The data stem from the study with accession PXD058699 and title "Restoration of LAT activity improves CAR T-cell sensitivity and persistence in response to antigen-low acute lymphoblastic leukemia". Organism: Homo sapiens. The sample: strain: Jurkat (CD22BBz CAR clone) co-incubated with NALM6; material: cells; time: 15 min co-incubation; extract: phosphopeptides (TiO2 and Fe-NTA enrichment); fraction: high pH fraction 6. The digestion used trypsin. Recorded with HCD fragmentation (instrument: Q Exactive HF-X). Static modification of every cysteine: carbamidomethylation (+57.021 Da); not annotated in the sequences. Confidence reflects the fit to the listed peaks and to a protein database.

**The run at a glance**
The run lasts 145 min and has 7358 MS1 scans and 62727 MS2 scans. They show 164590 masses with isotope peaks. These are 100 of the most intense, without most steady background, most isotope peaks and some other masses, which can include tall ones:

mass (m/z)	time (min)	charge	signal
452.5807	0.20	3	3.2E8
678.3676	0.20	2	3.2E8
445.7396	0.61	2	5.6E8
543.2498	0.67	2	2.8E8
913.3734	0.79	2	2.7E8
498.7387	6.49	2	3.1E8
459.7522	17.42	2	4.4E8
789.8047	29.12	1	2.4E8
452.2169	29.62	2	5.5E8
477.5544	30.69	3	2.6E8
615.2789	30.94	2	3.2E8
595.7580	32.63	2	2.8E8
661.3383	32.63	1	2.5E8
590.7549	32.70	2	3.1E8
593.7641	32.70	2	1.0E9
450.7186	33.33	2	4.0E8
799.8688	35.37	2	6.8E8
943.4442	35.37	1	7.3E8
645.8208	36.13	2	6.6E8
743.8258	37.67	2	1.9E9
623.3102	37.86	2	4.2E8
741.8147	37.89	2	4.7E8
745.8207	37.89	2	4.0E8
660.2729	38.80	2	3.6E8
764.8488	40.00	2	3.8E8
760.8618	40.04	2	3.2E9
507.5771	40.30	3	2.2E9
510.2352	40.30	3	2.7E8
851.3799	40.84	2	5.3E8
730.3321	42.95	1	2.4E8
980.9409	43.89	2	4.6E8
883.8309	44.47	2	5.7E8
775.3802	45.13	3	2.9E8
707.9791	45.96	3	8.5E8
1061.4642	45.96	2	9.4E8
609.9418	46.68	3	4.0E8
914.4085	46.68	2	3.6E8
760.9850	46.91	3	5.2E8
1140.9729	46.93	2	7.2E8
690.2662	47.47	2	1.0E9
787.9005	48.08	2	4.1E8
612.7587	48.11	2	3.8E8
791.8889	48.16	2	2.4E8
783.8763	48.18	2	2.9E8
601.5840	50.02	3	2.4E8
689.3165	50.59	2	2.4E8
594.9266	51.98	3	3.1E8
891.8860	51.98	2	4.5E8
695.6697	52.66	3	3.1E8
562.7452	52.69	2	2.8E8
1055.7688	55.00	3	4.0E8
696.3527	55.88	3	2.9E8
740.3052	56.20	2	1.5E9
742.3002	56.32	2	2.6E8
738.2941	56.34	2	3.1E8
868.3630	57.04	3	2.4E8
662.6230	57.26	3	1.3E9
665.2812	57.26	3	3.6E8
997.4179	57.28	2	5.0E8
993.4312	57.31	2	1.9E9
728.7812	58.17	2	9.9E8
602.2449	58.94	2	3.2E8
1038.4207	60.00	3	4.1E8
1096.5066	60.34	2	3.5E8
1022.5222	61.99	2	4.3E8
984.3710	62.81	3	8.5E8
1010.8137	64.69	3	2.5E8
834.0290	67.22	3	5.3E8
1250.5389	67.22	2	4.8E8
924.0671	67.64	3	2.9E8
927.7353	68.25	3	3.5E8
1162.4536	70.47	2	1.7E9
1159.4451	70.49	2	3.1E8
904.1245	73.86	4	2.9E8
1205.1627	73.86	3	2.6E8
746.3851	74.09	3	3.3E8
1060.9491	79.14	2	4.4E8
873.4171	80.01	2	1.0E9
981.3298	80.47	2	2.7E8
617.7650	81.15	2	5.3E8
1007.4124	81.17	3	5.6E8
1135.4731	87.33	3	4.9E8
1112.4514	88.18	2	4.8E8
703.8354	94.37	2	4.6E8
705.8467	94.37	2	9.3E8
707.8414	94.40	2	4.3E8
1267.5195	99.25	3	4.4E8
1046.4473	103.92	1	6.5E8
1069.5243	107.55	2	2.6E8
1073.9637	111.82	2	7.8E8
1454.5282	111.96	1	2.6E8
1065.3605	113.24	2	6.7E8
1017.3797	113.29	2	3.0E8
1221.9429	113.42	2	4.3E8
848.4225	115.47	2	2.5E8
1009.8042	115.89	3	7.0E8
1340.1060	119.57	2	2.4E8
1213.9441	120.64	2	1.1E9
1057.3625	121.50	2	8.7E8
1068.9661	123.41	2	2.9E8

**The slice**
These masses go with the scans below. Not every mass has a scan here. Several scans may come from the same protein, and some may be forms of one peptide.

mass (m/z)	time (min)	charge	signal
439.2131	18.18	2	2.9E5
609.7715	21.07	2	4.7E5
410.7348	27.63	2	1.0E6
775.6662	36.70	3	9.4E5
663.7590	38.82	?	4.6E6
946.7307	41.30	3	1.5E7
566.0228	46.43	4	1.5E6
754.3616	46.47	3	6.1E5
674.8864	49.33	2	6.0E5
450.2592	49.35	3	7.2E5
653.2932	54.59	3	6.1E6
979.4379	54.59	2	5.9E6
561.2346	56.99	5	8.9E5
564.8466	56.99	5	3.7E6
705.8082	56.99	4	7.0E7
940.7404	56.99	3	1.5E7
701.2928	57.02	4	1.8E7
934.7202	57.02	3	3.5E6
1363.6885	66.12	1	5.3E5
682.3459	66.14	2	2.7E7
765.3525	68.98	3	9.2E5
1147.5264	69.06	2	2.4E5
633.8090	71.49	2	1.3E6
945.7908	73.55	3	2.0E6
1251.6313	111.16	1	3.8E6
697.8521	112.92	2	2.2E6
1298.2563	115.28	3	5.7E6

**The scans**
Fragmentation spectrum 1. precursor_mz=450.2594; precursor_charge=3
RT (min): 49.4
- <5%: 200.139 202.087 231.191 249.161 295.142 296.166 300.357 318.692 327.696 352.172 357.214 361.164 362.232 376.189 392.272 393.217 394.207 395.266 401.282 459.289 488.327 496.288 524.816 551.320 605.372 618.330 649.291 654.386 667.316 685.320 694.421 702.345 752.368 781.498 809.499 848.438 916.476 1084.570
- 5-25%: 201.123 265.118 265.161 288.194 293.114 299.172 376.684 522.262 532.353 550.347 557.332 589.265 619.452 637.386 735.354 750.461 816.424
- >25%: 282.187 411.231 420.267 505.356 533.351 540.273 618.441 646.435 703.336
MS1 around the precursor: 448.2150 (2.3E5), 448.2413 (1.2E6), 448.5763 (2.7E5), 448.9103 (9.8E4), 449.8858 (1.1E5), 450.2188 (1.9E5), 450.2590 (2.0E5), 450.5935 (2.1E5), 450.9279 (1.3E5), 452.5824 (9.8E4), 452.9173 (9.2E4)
Fragment annotation: {"b5": 533.35, "y5": 703.34, "a5": 505.36, "y4": 540.27, "b6": 646.44, "a6": 618.44, "y2": 282.19, "b4": 420.27, "y3": 411.23, "int YE-28": 265.12, "y4-18": 522.26, "int IS": 201.12, "y6": 816.42, "int YE": 293.11, "y2-17": 265.16, "y5^2": 352.17, "b7": 809.50, "y3-18": 393.22, "a4": 392.27, "y5-18": 685.32, "y3-17": 394.21}
Hits:
- R[+6.0201]ISGLIYEETR[+6.0201] | 0.99

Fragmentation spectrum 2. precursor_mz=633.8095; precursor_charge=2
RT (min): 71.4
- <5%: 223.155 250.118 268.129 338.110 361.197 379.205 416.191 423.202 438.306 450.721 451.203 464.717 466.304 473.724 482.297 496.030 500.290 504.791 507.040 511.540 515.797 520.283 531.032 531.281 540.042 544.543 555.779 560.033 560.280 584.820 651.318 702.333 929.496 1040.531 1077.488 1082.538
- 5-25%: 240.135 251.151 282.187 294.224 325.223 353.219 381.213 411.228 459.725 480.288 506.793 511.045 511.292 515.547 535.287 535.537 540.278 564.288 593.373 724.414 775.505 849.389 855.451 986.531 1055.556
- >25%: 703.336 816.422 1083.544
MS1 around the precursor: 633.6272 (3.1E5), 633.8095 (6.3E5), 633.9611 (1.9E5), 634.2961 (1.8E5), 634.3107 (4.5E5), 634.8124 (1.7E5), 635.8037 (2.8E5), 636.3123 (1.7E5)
Compared with scan 1, this peptide measures about 82.15 Da lighter. Shared peaks include that scan's y2, y3, y4, y5 and y6. Moved by the same mass: scan 1's b4 to 338.11 (b3 here), b5 to 451.20 (b4 here), b6 to 564.29 (b5 here).
Fragment annotation: {"y5": 703.34, "y6": 816.42, "b4-98": 353.22, "y4": 540.28, "y9-98": 1055.56, "b3-98": 240.14, "y2": 282.19, "y8": 986.53, "b5": 564.29, "y3": 411.23, "y7": 929.50, "a4": 423.20, "b5-98": 466.30, "b3": 338.11, "b4": 451.20, "precursor-98^2": 584.82}
Hits:
- IS[+79.9663]GLIYEETR[+6.0201] | 0.99

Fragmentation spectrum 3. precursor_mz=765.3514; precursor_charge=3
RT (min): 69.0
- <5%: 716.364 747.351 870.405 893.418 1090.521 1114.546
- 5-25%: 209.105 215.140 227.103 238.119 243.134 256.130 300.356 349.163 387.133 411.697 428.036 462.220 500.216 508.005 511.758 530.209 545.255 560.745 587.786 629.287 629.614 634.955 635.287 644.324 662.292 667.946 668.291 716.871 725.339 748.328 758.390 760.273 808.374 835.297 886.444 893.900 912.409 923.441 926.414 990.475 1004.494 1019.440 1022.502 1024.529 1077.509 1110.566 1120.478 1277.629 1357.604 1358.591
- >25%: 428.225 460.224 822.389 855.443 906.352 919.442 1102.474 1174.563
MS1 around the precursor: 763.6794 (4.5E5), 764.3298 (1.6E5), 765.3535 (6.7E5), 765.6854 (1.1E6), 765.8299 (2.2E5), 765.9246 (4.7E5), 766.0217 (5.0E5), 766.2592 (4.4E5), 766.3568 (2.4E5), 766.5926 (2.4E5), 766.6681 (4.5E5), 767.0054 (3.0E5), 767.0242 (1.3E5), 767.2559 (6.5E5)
Fragment annotation: {"y8^2": 460.22, "y8": 919.44, "y8-64": 855.44, "y7": 822.39, "b11-18": 1102.47, "b9": 906.35, "y8-64^2": 428.23, "y11": 1174.56, "b10": 1019.44, "y11-64": 1110.57, "int PSA-18": 238.12, "y7^2": 411.70, "y7-64": 758.39, "b11-98": 1022.50, "b11^2": 560.75, "b9-98": 808.37, "y11^2": 587.79, "b11": 1120.48, "y6": 725.34, "y10": 1077.51, "int LT": 215.14, "b14-18": 1357.60, "b2": 209.11, "int PE": 227.10, "int PSA": 256.13, "b14-98": 1277.63, "b11-98^2": 511.76, "b4-98": 349.16, "y9": 990.48}
Hits:
- AHAS[+79.9663]PFSGALTPSAPPGPEM[+15.9949]NR[+6.0201] | 0.90
- AHASPFS[+79.9663]GALTPSAPPGPEM[+15.9949]NR[+6.0201] | 0.10

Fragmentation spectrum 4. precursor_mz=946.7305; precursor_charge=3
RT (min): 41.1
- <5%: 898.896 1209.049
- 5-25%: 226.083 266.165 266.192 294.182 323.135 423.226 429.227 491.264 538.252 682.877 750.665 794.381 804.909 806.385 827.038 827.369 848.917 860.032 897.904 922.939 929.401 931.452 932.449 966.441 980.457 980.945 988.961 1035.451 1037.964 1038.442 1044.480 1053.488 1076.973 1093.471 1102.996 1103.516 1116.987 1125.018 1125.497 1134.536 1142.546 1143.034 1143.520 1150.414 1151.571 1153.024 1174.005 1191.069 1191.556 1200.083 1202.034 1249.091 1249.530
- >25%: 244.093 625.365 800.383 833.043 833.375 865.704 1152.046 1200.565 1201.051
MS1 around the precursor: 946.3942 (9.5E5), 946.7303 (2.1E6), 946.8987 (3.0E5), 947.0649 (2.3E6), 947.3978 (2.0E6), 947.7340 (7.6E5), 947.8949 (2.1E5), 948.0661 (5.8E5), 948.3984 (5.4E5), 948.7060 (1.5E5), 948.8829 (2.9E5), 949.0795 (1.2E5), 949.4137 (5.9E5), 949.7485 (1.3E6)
Fragment annotation: nothing assigned
Hits: not identified

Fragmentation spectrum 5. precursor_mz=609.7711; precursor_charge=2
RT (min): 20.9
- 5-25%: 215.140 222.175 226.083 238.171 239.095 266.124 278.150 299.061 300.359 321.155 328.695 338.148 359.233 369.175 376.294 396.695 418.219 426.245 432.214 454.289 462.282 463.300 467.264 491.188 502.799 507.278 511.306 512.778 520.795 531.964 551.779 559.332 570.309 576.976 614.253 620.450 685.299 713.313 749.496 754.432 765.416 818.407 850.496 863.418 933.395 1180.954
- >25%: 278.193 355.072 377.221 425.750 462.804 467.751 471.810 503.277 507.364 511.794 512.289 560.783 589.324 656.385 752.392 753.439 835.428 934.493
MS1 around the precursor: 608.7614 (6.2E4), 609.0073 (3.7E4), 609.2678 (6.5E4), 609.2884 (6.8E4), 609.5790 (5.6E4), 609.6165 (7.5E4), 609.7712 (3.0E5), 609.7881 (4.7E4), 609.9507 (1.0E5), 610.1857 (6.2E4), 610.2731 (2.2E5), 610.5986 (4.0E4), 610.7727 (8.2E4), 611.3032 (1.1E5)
Fragment annotation: {"y7-98": 835.43, "precursor-98^2": 560.78, "y5": 589.32, "y8-98^2": 467.75, "y6": 752.39, "y8-98": 934.49, "b4-98": 369.18, "y7-98^2": 418.22, "y3": 359.23, "int EHA": 338.15, "y7": 933.40, "y2": 222.18}
Hits:
- DAVT[+79.9663]YTEHAK[+4.0251] | 0.99

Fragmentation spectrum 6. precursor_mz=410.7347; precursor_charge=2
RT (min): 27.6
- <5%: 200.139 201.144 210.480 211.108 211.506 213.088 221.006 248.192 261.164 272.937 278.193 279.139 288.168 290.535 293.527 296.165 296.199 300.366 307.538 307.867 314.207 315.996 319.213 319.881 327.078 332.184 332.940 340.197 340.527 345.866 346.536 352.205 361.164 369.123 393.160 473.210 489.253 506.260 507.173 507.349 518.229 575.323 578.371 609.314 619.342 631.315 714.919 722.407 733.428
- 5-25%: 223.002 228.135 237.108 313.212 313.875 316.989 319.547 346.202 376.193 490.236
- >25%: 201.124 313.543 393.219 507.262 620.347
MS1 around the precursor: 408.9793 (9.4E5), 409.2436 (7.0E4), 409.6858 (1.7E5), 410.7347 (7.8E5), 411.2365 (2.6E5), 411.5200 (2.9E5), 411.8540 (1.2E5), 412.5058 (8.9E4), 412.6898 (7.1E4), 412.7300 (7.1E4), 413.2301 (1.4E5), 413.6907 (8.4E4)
Fragment annotation: {"y5": 620.35, "y4": 507.26, "y3": 393.22, "b2": 201.12, "y4-17": 490.24, "y3-17": 376.19, "int IN": 228.14, "y4-18": 489.25, "y2-17": 279.14, "b3": 314.21, "y2": 296.17, "b3-18": 296.20, "y6": 733.43, "int IN-28": 200.14, "int PD": 213.09}
Hits:
- SLINPDR[+6.0201] | 0.99

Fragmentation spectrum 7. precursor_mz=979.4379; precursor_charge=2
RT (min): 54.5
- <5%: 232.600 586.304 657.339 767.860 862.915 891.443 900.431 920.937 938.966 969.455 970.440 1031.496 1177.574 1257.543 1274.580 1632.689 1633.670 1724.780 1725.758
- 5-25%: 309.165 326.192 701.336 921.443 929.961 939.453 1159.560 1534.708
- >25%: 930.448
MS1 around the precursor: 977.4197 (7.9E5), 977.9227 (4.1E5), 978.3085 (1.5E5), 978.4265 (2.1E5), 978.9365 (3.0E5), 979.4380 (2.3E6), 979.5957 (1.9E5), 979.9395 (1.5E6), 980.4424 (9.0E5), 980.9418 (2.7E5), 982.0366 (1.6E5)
Fragment annotation: {"precursor-98^2": 930.45, "b5": 701.34, "y11-98": 1159.56, "y14-98": 1534.71, "b2-17": 309.17, "b2": 326.19, "y7": 891.44, "b9-98": 969.46, "y11": 1257.54, "precursor-18^2": 970.44, "b12-98": 1274.58, "y14-98^2": 767.86, "y5": 657.34, "b8": 900.43, "b4": 586.30, "y9-98": 1031.50, "y14": 1632.69}
Hits:
- YR[+6.0201]PYDGAAS[+79.9663]AYAQNYR[+6.0201] | 0.99

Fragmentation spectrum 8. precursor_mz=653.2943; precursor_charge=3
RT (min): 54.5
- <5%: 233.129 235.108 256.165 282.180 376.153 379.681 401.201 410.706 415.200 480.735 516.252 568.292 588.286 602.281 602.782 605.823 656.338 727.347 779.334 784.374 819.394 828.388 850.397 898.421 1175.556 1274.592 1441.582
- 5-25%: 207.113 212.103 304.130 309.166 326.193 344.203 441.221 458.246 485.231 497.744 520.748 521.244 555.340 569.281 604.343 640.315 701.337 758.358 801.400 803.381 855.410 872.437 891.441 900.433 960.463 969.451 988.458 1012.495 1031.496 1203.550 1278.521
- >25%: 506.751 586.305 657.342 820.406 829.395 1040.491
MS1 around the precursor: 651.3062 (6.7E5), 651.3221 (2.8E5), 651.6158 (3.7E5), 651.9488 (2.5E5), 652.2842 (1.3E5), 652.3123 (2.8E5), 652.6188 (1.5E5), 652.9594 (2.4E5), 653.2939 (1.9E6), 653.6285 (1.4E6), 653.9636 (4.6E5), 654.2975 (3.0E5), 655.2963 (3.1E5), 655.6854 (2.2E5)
Same neutral mass as scan 7, at another charge and at about the same time. Shared peaks include scan 7's b2, b4, b5, b8, y5 and y7.
Fragment annotation: {"y5": 657.34, "y6": 820.41, "b4": 586.31, "b10-98": 1040.49, "b7": 829.40, "b6": 758.36, "b9-98": 969.45, "y3": 458.25, "b10-98^2": 520.75, "b2-17": 309.17, "b5": 701.34, "a7": 801.40, "y9-98": 1031.50, "b2": 326.19, "b8": 900.43, "b4-17": 569.28, "y8-98": 960.46, "b9-98^2": 485.23, "y5-17": 640.32, "y2": 344.20, "a8": 872.44, "y7": 891.44, "int AY-28": 207.11, "y6-17": 803.38, "y3-17": 441.22, "b11-98": 1203.55, "b7^2": 415.20, "b12-98": 1274.59, "y9-98^2": 516.25, "y8-98^2": 480.74, "y4-18": 568.29, "int AY": 235.11, "b11-98^2 13C": 602.78, "b6^2": 379.68, "int PYD": 376.15, "y6^2": 410.71, "b11-98^2": 602.28}
Hits:
- YR[+6.0201]PYDGAAS[+79.9663]AYAQNYR[+6.0201] | 0.99

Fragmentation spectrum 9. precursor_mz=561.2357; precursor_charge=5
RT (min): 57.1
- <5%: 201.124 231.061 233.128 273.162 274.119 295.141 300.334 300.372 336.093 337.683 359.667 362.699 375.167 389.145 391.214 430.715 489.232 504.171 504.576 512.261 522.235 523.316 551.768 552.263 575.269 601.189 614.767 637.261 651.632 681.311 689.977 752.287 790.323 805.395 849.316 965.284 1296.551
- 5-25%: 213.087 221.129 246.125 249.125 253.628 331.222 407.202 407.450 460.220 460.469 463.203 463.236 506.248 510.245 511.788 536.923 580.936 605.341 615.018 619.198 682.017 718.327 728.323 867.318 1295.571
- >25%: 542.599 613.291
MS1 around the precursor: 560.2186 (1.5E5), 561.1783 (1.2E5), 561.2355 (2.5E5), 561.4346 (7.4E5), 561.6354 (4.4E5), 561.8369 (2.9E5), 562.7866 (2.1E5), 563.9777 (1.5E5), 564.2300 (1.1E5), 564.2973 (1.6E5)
Fragment annotation: {"y13^3": 542.60, "y15^3": 613.29, "int DPHR": 506.25, "a2": 221.13, "int DP": 213.09, "y12^3": 510.25, "int PDPHRD": 718.33, "b2": 249.13, "y14^3": 580.94, "y2": 331.22, "b8-98": 867.32, "y18^3": 728.32, "b6-98": 637.26, "y9-18^2": 551.77, "b5-98": 522.24, "y16^3": 651.63, "y17^3": 689.98, "y5^2": 337.68, "y4^2": 273.16, "b4-98": 375.17, "y7^2": 430.72, "b7-98": 752.29, "y9-17^2": 552.26, "int DD": 231.06, "b8": 965.28}
Hits:
- FTGS[+79.9663]FDDDPDPHRDPYGEEVDRR | 0.95

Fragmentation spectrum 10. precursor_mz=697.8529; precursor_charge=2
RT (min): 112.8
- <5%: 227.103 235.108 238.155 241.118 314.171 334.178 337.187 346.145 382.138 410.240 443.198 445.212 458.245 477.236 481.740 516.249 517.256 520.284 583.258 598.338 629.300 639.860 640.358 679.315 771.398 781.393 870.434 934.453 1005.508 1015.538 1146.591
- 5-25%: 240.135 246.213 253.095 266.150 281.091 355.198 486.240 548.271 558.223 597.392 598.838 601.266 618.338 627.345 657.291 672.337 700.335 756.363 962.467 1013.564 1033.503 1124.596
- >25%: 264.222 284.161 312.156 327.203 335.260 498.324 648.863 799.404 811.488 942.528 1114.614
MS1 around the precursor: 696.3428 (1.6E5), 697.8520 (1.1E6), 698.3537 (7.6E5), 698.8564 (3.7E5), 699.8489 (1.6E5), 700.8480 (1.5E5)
Fragment annotation: {"precursor-98^2": 648.86, "y8": 942.53, "b3-98": 284.16, "y7": 811.49, "b8-98": 799.40, "y4": 498.32, "y2": 264.22, "y10": 1114.61, "y3": 335.26, "b10-98": 1033.50, "y9": 1013.56, "b4-98": 355.20, "b7-98": 700.34, "b9-98": 962.47, "y5": 597.39, "a2": 253.10, "b6-98": 601.27, "b5-98": 486.24, "b2": 281.09, "y11-18^2 13C": 598.84, "y2-18": 246.21, "y11-18^2": 598.34, "int DVV": 314.17, "int MDV": 346.15, "int MDVV": 445.21, "b11-98": 1146.59, "b3": 382.14, "int YA": 235.11, "int VYA": 334.18, "int DVVY": 477.24}
Hits:
- T[+79.9663]VTAMDVVYALK[+4.0251] | 0.99

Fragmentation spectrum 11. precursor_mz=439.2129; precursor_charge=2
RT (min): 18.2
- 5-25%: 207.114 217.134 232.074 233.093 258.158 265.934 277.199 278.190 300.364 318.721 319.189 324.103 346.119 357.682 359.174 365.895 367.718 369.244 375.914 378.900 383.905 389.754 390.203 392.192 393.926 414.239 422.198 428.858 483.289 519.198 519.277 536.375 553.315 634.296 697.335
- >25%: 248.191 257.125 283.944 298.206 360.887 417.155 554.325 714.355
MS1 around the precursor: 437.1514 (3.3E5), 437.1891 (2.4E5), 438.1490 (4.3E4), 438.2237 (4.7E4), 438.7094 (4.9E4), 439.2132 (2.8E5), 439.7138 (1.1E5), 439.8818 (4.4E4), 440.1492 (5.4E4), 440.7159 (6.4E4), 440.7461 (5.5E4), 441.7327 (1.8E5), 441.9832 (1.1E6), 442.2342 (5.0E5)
Fragment annotation: {"y6": 714.36, "y5": 554.33, "y2": 298.21, "int ANA": 257.13, "int CANA": 417.16, "y3": 369.24, "y4": 483.29, "int CAN": 346.12, "y6-17": 697.34, "b2": 324.10, "y6^2": 357.68}
Hits:
- YCANAFK[+4.0251] | 0.99

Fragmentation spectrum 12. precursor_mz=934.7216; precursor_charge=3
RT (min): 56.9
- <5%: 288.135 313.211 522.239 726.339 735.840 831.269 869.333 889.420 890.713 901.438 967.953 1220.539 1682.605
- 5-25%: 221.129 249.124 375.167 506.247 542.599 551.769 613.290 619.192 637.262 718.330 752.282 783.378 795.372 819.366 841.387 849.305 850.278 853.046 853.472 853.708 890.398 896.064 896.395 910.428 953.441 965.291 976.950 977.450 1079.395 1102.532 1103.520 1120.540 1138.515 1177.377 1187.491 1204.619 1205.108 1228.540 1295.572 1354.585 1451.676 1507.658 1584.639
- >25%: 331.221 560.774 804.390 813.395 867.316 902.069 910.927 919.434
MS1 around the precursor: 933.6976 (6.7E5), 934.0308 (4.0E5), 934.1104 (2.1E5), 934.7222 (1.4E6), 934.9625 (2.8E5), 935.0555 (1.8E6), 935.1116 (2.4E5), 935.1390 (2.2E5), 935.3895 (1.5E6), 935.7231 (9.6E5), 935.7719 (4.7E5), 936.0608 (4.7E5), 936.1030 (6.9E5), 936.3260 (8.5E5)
Same neutral mass as scan 9, at another charge and at about the same time. The peaks in common include that scan's b2, b8 and y2.
Fragment annotation: {"y13^2": 813.40, "precursor-98^3": 902.07, "y9^2": 560.77, "y15^2": 919.43, "y13-18^2": 804.39, "b8-98": 867.32, "y15-17^2": 910.93, "y2": 331.22, "y15-18^2": 910.43, "b14-98": 1584.64, "b10-98": 1079.40, "int DPHR": 506.25, "int PDPHRD": 718.33, "y9": 1120.54, "b8": 965.29, "a2": 221.13, "b21-98^2": 1187.49, "y9-18^2": 551.77, "y16^2 13C": 977.45, "y9-18": 1102.53, "y16^2": 976.95, "b4-98": 375.17, "b10": 1177.38, "y9-17": 1103.52, "b2": 249.12, "b6-98": 637.26, "y21-98^2": 1228.54, "b14": 1682.61, "b5-98": 522.24, "y2-18": 313.21, "b3-18": 288.14}
Hits:
- FTGS[+79.9663]FDDDPDPHRDPYGEEVDRR | 0.90

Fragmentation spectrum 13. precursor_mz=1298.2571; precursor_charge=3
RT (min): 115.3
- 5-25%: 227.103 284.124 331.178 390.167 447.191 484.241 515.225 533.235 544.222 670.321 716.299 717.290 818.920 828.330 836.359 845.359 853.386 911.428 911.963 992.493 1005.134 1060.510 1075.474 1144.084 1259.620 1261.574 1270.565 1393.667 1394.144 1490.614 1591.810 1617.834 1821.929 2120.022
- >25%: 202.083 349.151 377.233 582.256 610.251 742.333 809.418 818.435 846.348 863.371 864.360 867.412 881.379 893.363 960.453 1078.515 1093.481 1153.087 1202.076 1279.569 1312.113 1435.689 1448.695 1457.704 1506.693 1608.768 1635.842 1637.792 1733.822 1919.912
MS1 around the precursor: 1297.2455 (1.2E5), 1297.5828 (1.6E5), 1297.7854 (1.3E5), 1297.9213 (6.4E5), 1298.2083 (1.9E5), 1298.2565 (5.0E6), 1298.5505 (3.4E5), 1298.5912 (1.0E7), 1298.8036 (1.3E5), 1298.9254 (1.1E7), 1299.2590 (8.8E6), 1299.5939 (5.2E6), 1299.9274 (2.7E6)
Fragment annotation: {"y26^2": 1506.69, "y15": 1733.82, "y15^2": 867.41, "y26-98^2": 1457.70, "y15-98": 1635.84, "y21^2": 1202.08, "b9": 881.38, "b2": 202.08, "b9-17": 864.36, "b9-18": 863.37, "y16^2": 960.45, "int PEYGY": 610.25, "y3": 377.23, "y16": 1919.91, "y6": 742.33, "y9": 1078.52, "b3": 349.15, "y21-98^2": 1153.09, "y23^2": 1312.11, "y16-98": 1821.93, "int PE": 227.10, "int PADTVW": 670.32, "int PAD": 284.12, "b8-18": 716.30, "a9": 853.39, "y18^2": 1060.51, "int PEYG": 447.19, "int PADTV": 484.24, "y18": 2120.02, "b14": 1490.61, "b8-17": 717.29, "int PEY": 390.17}
Hits:
- SNFSSGPGFPEYGYPADTVWPAMEQVSSR[+6.0201]PTS[+79.9663]PEK[+4.0251] | 0.80
- SNFSSGPGFPEYGYPADTVWPAMEQVSSR[+6.0201]PT[+79.9663]SPEK[+4.0251] | 0.10

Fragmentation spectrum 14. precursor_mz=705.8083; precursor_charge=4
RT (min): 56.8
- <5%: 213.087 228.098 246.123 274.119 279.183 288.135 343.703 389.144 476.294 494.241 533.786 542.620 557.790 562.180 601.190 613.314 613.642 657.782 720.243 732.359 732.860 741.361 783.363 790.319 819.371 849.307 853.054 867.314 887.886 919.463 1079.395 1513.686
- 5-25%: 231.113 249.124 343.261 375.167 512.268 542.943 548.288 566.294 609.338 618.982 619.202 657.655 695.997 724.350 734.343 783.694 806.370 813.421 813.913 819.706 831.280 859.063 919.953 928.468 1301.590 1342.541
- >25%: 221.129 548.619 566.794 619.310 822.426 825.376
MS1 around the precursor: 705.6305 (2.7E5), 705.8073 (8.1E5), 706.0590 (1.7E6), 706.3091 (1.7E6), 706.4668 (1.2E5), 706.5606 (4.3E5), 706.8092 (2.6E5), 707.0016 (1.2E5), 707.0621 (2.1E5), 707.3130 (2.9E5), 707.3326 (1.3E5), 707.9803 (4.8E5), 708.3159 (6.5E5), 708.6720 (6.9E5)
Relative to scan 12, the neutral mass is about 18.06 Da heavier. Shared peaks include that scan's b2. Shifted by that mass, divided by the ion's charge: that scan's y13^2 to 822.43, y15^2 to 928.47.
Fragment annotation: {"y13^3": 548.62, "y15^3": 619.31, "y9^2": 566.79, "a2": 221.13, "y13^2": 822.43, "int DPHR[+6.0201]": 512.27, "b2": 249.12, "y13-18^2": 813.42, "y18^3": 734.34, "int PDPHR[+6.0201]D": 724.35, "y2": 343.26, "y13-17^2": 813.91, "y16^3": 657.66, "y15^2": 928.47, "y17^3": 696.00, "y19^3 13C": 783.69, "b4-98": 375.17, "b2-18": 231.11, "y15-17^2": 919.95, "b8-98": 867.31, "y9-18^2": 557.79, "y19^3": 783.36, "b3-18": 288.14, "y15-18^2": 919.46, "y4^2": 279.18, "y5^2": 343.70, "int DP": 213.09, "b10-98": 1079.40}
Hits:
- FTGS[+79.9663]FDDDPDPHR[+6.0201]DPYGEEVDR[+6.0201]R[+6.0201] | 0.95

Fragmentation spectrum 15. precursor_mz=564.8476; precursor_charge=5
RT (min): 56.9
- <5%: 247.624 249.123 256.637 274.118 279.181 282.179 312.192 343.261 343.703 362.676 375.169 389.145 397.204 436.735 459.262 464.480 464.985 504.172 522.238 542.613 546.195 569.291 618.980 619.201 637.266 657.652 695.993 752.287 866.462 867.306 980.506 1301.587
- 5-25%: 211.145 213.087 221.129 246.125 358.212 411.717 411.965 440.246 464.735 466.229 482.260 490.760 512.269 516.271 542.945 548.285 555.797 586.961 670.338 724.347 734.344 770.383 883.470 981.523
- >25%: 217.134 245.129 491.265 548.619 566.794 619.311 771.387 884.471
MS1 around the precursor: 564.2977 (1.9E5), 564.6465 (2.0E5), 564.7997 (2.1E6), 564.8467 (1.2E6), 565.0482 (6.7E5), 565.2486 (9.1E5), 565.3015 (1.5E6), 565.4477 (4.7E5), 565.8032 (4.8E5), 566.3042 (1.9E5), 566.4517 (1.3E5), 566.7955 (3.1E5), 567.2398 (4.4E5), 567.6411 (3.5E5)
The same neutral mass as scan 14, in a different charge state and at about the same time. The peaks in common include that scan's y4^2, y5^2, y9^2, y13^3, y15^3, y16^3, y17^3 and y18^3.
Fragment annotation: {"y13^3": 548.62, "y15^3": 619.31, "y9^2": 566.79, "int DPHR[+6.0201]": 512.27, "a2": 221.13, "y14^3": 586.96, "y18^3": 734.34, "y12^3": 516.27, "int PDPHR[+6.0201]D": 724.35, "y2": 343.26, "b2": 249.12, "y17^3": 695.99, "y4^2": 279.18, "y16^3": 657.65, "b4-98": 375.17, "y5^2": 343.70, "y7^2": 436.74, "b6-98": 637.27, "b5-98": 522.24, "b7-98": 752.29}
Hits:
- FTGS[+79.9663]FDDDPDPHR[+6.0201]DPYGEEVDR[+6.0201]R[+6.0201] | 0.95

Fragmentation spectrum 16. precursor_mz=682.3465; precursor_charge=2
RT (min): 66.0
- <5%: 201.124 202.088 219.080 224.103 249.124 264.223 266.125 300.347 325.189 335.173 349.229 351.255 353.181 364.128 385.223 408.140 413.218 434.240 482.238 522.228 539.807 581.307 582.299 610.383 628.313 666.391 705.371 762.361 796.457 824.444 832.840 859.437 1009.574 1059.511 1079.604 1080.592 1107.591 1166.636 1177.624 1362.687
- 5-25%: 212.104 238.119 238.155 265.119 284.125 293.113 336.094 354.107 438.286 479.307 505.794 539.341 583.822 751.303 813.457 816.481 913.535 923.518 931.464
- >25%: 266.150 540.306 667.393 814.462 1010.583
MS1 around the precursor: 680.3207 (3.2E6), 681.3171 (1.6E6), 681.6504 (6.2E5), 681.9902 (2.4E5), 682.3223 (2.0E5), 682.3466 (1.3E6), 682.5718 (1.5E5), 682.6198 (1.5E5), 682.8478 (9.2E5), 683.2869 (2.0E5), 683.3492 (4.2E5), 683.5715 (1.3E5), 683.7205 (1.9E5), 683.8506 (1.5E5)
Fragment annotation: {"y8": 814.46, "y11-98^2": 540.31, "y7": 667.39, "y10": 1010.58, "y12-98^2": 583.82, "y9": 913.54, "y10^2": 505.79, "b3-18": 336.09, "b3": 354.11, "y5": 539.34, "y4": 438.29, "y11-98": 1079.60, "b4-98": 353.18, "y3": 351.26, "y2": 264.22, "int S[+79.9663]PV": 364.13, "int SI": 201.12, "y8-18": 796.46, "y12-98": 1166.64}
Hits:
- VSS[+79.9663]PVFGATSSIK[+4.0251] | 0.98

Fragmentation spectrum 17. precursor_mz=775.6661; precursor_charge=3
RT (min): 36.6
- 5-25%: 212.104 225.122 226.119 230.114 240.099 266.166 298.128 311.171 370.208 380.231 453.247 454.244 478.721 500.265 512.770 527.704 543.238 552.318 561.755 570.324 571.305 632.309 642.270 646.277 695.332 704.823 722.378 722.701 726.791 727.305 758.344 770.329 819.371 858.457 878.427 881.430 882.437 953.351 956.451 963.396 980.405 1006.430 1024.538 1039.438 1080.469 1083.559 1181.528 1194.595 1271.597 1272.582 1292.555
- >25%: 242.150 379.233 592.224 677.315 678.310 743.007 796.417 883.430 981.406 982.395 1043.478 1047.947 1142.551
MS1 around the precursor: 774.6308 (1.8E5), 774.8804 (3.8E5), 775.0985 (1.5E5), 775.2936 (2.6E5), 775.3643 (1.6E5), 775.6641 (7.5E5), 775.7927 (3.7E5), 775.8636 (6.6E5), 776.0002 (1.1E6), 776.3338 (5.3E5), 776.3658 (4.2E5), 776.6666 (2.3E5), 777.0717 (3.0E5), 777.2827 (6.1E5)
Fragment annotation: {"y9": 1043.48, "y7": 796.42, "y18-98^2": 1047.95, "y10": 1142.55, "precursor-98^3": 743.01, "b9^2": 592.22, "y8": 956.45, "b9-98^2": 543.24, "y11": 1271.60, "b8^2": 527.70, "y4": 500.27, "y8^2": 478.72, "y17^2": 1006.43, "y2": 266.17, "b7-98": 819.37, "y5": 571.31, "y12^2": 704.82}
Hits:
- K[+4.0251]T[+79.9663]EEESEHEVSCPQASFDK[+4.0251] | 0.85
- K[+4.0251]TEEES[+79.9663]EHEVSCPQASFDK[+4.0251] | 0.10

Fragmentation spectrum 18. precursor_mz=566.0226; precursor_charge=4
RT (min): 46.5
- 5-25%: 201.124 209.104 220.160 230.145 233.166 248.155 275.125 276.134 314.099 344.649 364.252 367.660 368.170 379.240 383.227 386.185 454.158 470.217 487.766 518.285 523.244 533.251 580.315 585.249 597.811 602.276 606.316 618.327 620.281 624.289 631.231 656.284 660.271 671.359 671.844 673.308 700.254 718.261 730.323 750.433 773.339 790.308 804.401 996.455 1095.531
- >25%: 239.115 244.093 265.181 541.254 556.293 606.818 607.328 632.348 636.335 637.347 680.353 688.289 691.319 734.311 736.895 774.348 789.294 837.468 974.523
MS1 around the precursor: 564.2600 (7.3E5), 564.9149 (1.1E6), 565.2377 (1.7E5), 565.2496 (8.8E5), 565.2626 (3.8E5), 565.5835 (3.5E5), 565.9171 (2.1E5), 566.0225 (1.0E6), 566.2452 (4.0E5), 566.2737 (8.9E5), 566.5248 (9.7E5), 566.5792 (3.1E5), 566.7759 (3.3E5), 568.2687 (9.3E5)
Fragment annotation: {"y12^2": 680.35, "b7-98": 691.32, "y9": 974.52, "y6": 637.35, "y2": 265.18, "y8": 837.47, "y13^2": 736.90, "y10^2": 556.29, "b7": 789.29, "y11^2": 606.82, "int TH": 239.12, "b2": 220.16, "b6-98": 620.28, "y9^2": 487.77, "b8-98": 804.40, "y12-17^2": 671.84, "int FTH": 386.19, "y7": 750.43, "int FTHH": 523.24, "b5-98": 533.25, "y3": 364.25, "y2-17": 248.16, "y11-18^2": 597.81, "b5": 631.23, "b6": 718.26, "int HH": 275.13, "int SL": 201.12, "b6-18": 700.25, "int FTH-18": 368.17}
Hits:
- SK[+4.0251]S[+79.9663]EDSALFTHHSLGSEVNK[+4.0251] | 0.95

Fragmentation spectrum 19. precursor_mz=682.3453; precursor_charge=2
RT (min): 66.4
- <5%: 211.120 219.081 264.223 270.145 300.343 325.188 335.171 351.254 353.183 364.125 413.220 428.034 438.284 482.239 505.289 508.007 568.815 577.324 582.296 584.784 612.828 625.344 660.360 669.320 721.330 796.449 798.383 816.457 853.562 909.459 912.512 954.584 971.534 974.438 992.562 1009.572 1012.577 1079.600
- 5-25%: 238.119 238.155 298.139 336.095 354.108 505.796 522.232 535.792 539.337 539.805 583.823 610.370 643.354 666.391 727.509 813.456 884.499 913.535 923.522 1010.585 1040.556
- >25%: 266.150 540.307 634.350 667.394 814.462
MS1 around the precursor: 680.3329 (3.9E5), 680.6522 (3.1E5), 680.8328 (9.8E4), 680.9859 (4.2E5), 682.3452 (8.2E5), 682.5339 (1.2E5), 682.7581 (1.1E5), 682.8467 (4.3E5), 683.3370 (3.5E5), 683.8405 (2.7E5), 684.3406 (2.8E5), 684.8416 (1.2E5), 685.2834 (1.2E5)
Same precursor as scan 16 and at about the same time. Shared peaks include scan 16's y3, y4, y5, y7, y8, y9, y10 and y10^2.
Fragment annotation: {"y8": 814.46, "y11-98^2": 540.31, "y7": 667.39, "y10": 1010.59, "y12-98^2": 583.82, "y9": 913.54, "b3-18": 336.10, "y10^2": 505.80, "y5": 539.34, "b3": 354.11, "y6": 610.37, "y11-98": 1079.60, "y4": 438.28, "b4-98": 353.18, "y8-18": 796.45, "y3": 351.25, "int S[+79.9663]PV": 364.13, "y2": 264.22, "y7-18^2": 325.19, "y10-18": 992.56}
Hits:
- VSS[+79.9663]PVFGATSSIK[+4.0251] | 0.98

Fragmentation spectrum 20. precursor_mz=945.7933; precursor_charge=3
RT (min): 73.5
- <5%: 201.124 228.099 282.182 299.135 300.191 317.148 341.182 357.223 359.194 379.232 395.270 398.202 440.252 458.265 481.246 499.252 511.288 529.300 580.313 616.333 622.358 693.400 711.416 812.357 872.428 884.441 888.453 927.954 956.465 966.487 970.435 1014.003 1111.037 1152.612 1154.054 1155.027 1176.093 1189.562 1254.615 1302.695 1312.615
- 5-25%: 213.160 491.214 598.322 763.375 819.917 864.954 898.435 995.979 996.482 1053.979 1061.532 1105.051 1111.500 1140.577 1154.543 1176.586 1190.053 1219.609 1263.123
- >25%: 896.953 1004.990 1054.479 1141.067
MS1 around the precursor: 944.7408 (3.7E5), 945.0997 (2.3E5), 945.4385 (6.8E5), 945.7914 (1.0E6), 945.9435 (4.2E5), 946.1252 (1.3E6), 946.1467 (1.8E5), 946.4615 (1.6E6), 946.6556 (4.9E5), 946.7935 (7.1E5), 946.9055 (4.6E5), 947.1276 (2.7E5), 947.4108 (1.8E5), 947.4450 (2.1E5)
Fragment annotation: {"y20-98^2": 1004.99, "y20^2 13C": 1054.48, "y22-98^2": 1105.05, "y20^2": 1053.98, "y23-98^2": 1140.58, "y26-98^2": 1263.12, "y21-98^2": 1061.53, "y24-98^2 13C": 1176.59, "b2": 213.16, "b7-18": 598.32, "y15-98^2": 763.38, "y16-98^2": 819.92, "y25-98^2": 1219.61, "y19-98^2": 956.47, "y24-98^2": 1176.09, "b3-18": 282.18, "b8-18": 711.42, "b6-18": 511.29, "y9-98": 872.43, "b7": 616.33, "int SSAA": 317.15, "y23^2": 1189.56, "y12-98": 1254.62, "int LSSA": 359.19, "y22^2": 1154.05, "b5-18": 440.25, "int LS": 201.12, "b6": 529.30, "b5": 458.27, "y17-98^2": 884.44, "b3": 300.19, "y18-98^2": 927.95, "y15^2": 812.36, "y3-98": 357.22}
Hits:
- VLSSAASLPGSELPSSRPEGSQGGELS[+79.9663]R | 0.75
- VLSSAASLPGSELPSSRPEGS[+79.9663]QGGELSR | 0.20

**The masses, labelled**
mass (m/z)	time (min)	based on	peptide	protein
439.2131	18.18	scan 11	YCANAFK[+4.0251]	ABCE1
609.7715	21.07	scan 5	DAVT[+79.9663]YTEHAK[+4.0251]	H4C1
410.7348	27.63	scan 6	SLINPDR[+6.0201]	ABCE1
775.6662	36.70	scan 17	K[+4.0251]T[+79.9663]EEESEHEVSCPQASFDK[+4.0251] (site uncertain)	RBBP8
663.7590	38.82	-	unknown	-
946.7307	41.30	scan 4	unknown	-
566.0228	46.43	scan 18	SK[+4.0251]S[+79.9663]EDSALFTHHSLGSEVNK[+4.0251]	RBBP8
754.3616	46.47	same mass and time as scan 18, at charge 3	SK[+4.0251]S[+79.9663]EDSALFTHHSLGSEVNK[+4.0251]	RBBP8
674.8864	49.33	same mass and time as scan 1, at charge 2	R[+6.0201]ISGLIYEETR[+6.0201]	H4C1
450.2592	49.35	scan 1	R[+6.0201]ISGLIYEETR[+6.0201]	H4C1
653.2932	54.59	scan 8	YR[+6.0201]PYDGAAS[+79.9663]AYAQNYR[+6.0201]	SEC16A
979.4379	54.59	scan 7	YR[+6.0201]PYDGAAS[+79.9663]AYAQNYR[+6.0201]	SEC16A
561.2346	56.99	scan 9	FTGS[+79.9663]FDDDPDPHRDPYGEEVDRR	SEC16A
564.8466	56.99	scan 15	FTGS[+79.9663]FDDDPDPHR[+6.0201]DPYGEEVDR[+6.0201]R[+6.0201]	SEC16A
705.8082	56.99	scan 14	FTGS[+79.9663]FDDDPDPHR[+6.0201]DPYGEEVDR[+6.0201]R[+6.0201]	SEC16A
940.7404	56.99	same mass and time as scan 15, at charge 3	FTGS[+79.9663]FDDDPDPHR[+6.0201]DPYGEEVDR[+6.0201]R[+6.0201]	SEC16A
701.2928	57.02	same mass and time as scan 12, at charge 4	FTGS[+79.9663]FDDDPDPHRDPYGEEVDRR	SEC16A
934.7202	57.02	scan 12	FTGS[+79.9663]FDDDPDPHRDPYGEEVDRR	SEC16A
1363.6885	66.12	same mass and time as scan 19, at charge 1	VSS[+79.9663]PVFGATSSIK[+4.0251]	RBBP8
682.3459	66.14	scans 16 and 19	VSS[+79.9663]PVFGATSSIK[+4.0251]	RBBP8
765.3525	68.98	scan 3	AHAS[+79.9663]PFSGALTPSAPPGPEM[+15.9949]NR[+6.0201] (site uncertain)	SEC16A
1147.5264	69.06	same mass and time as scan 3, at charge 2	AHAS[+79.9663]PFSGALTPSAPPGPEM[+15.9949]NR[+6.0201] (site uncertain)	SEC16A
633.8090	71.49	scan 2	IS[+79.9663]GLIYEETR[+6.0201]	H4C1
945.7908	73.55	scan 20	VLSSAASLPGSELPSSRPEGSQGGELS[+79.9663]R (site uncertain)	SEC16A
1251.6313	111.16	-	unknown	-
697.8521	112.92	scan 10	T[+79.9663]VTAMDVVYALK[+4.0251]	H4C1
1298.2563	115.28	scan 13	SNFSSGPGFPEYGYPADTVWPAMEQVSSR[+6.0201]PTS[+79.9663]PEK[+4.0251] (site uncertain)	SEC16A

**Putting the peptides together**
- Scans 1, 2, 5 and 10: 4 peptides of Histone H4 (H4C1, P62805). These scans cover residues 46-56, 69-78 and 81-92 of its 103 residues.
- Scans 3, 7, 8, 9, 12, 13, 14, 15 and 20: 5 peptides of Protein transport protein Sec16A (SEC16A, O15027). These scans cover residues 119-140, 1199-1214, 1324-1346, 1410-1444 and 2265-2292 of its 2357 residues.
- Scans 6 and 11: 2 peptides of ATP-binding cassette sub-family E member 1 (ABCE1, P61221). These scans cover residues 87-93 and 261-267 of its 599 residues.
- Scans 16, 17, 18 and 19: 3 peptides of DNA endonuclease RBBP8 (RBBP8, Q99708). These scans cover residues 325-337, 377-396 and 449-467 of its 897 residues.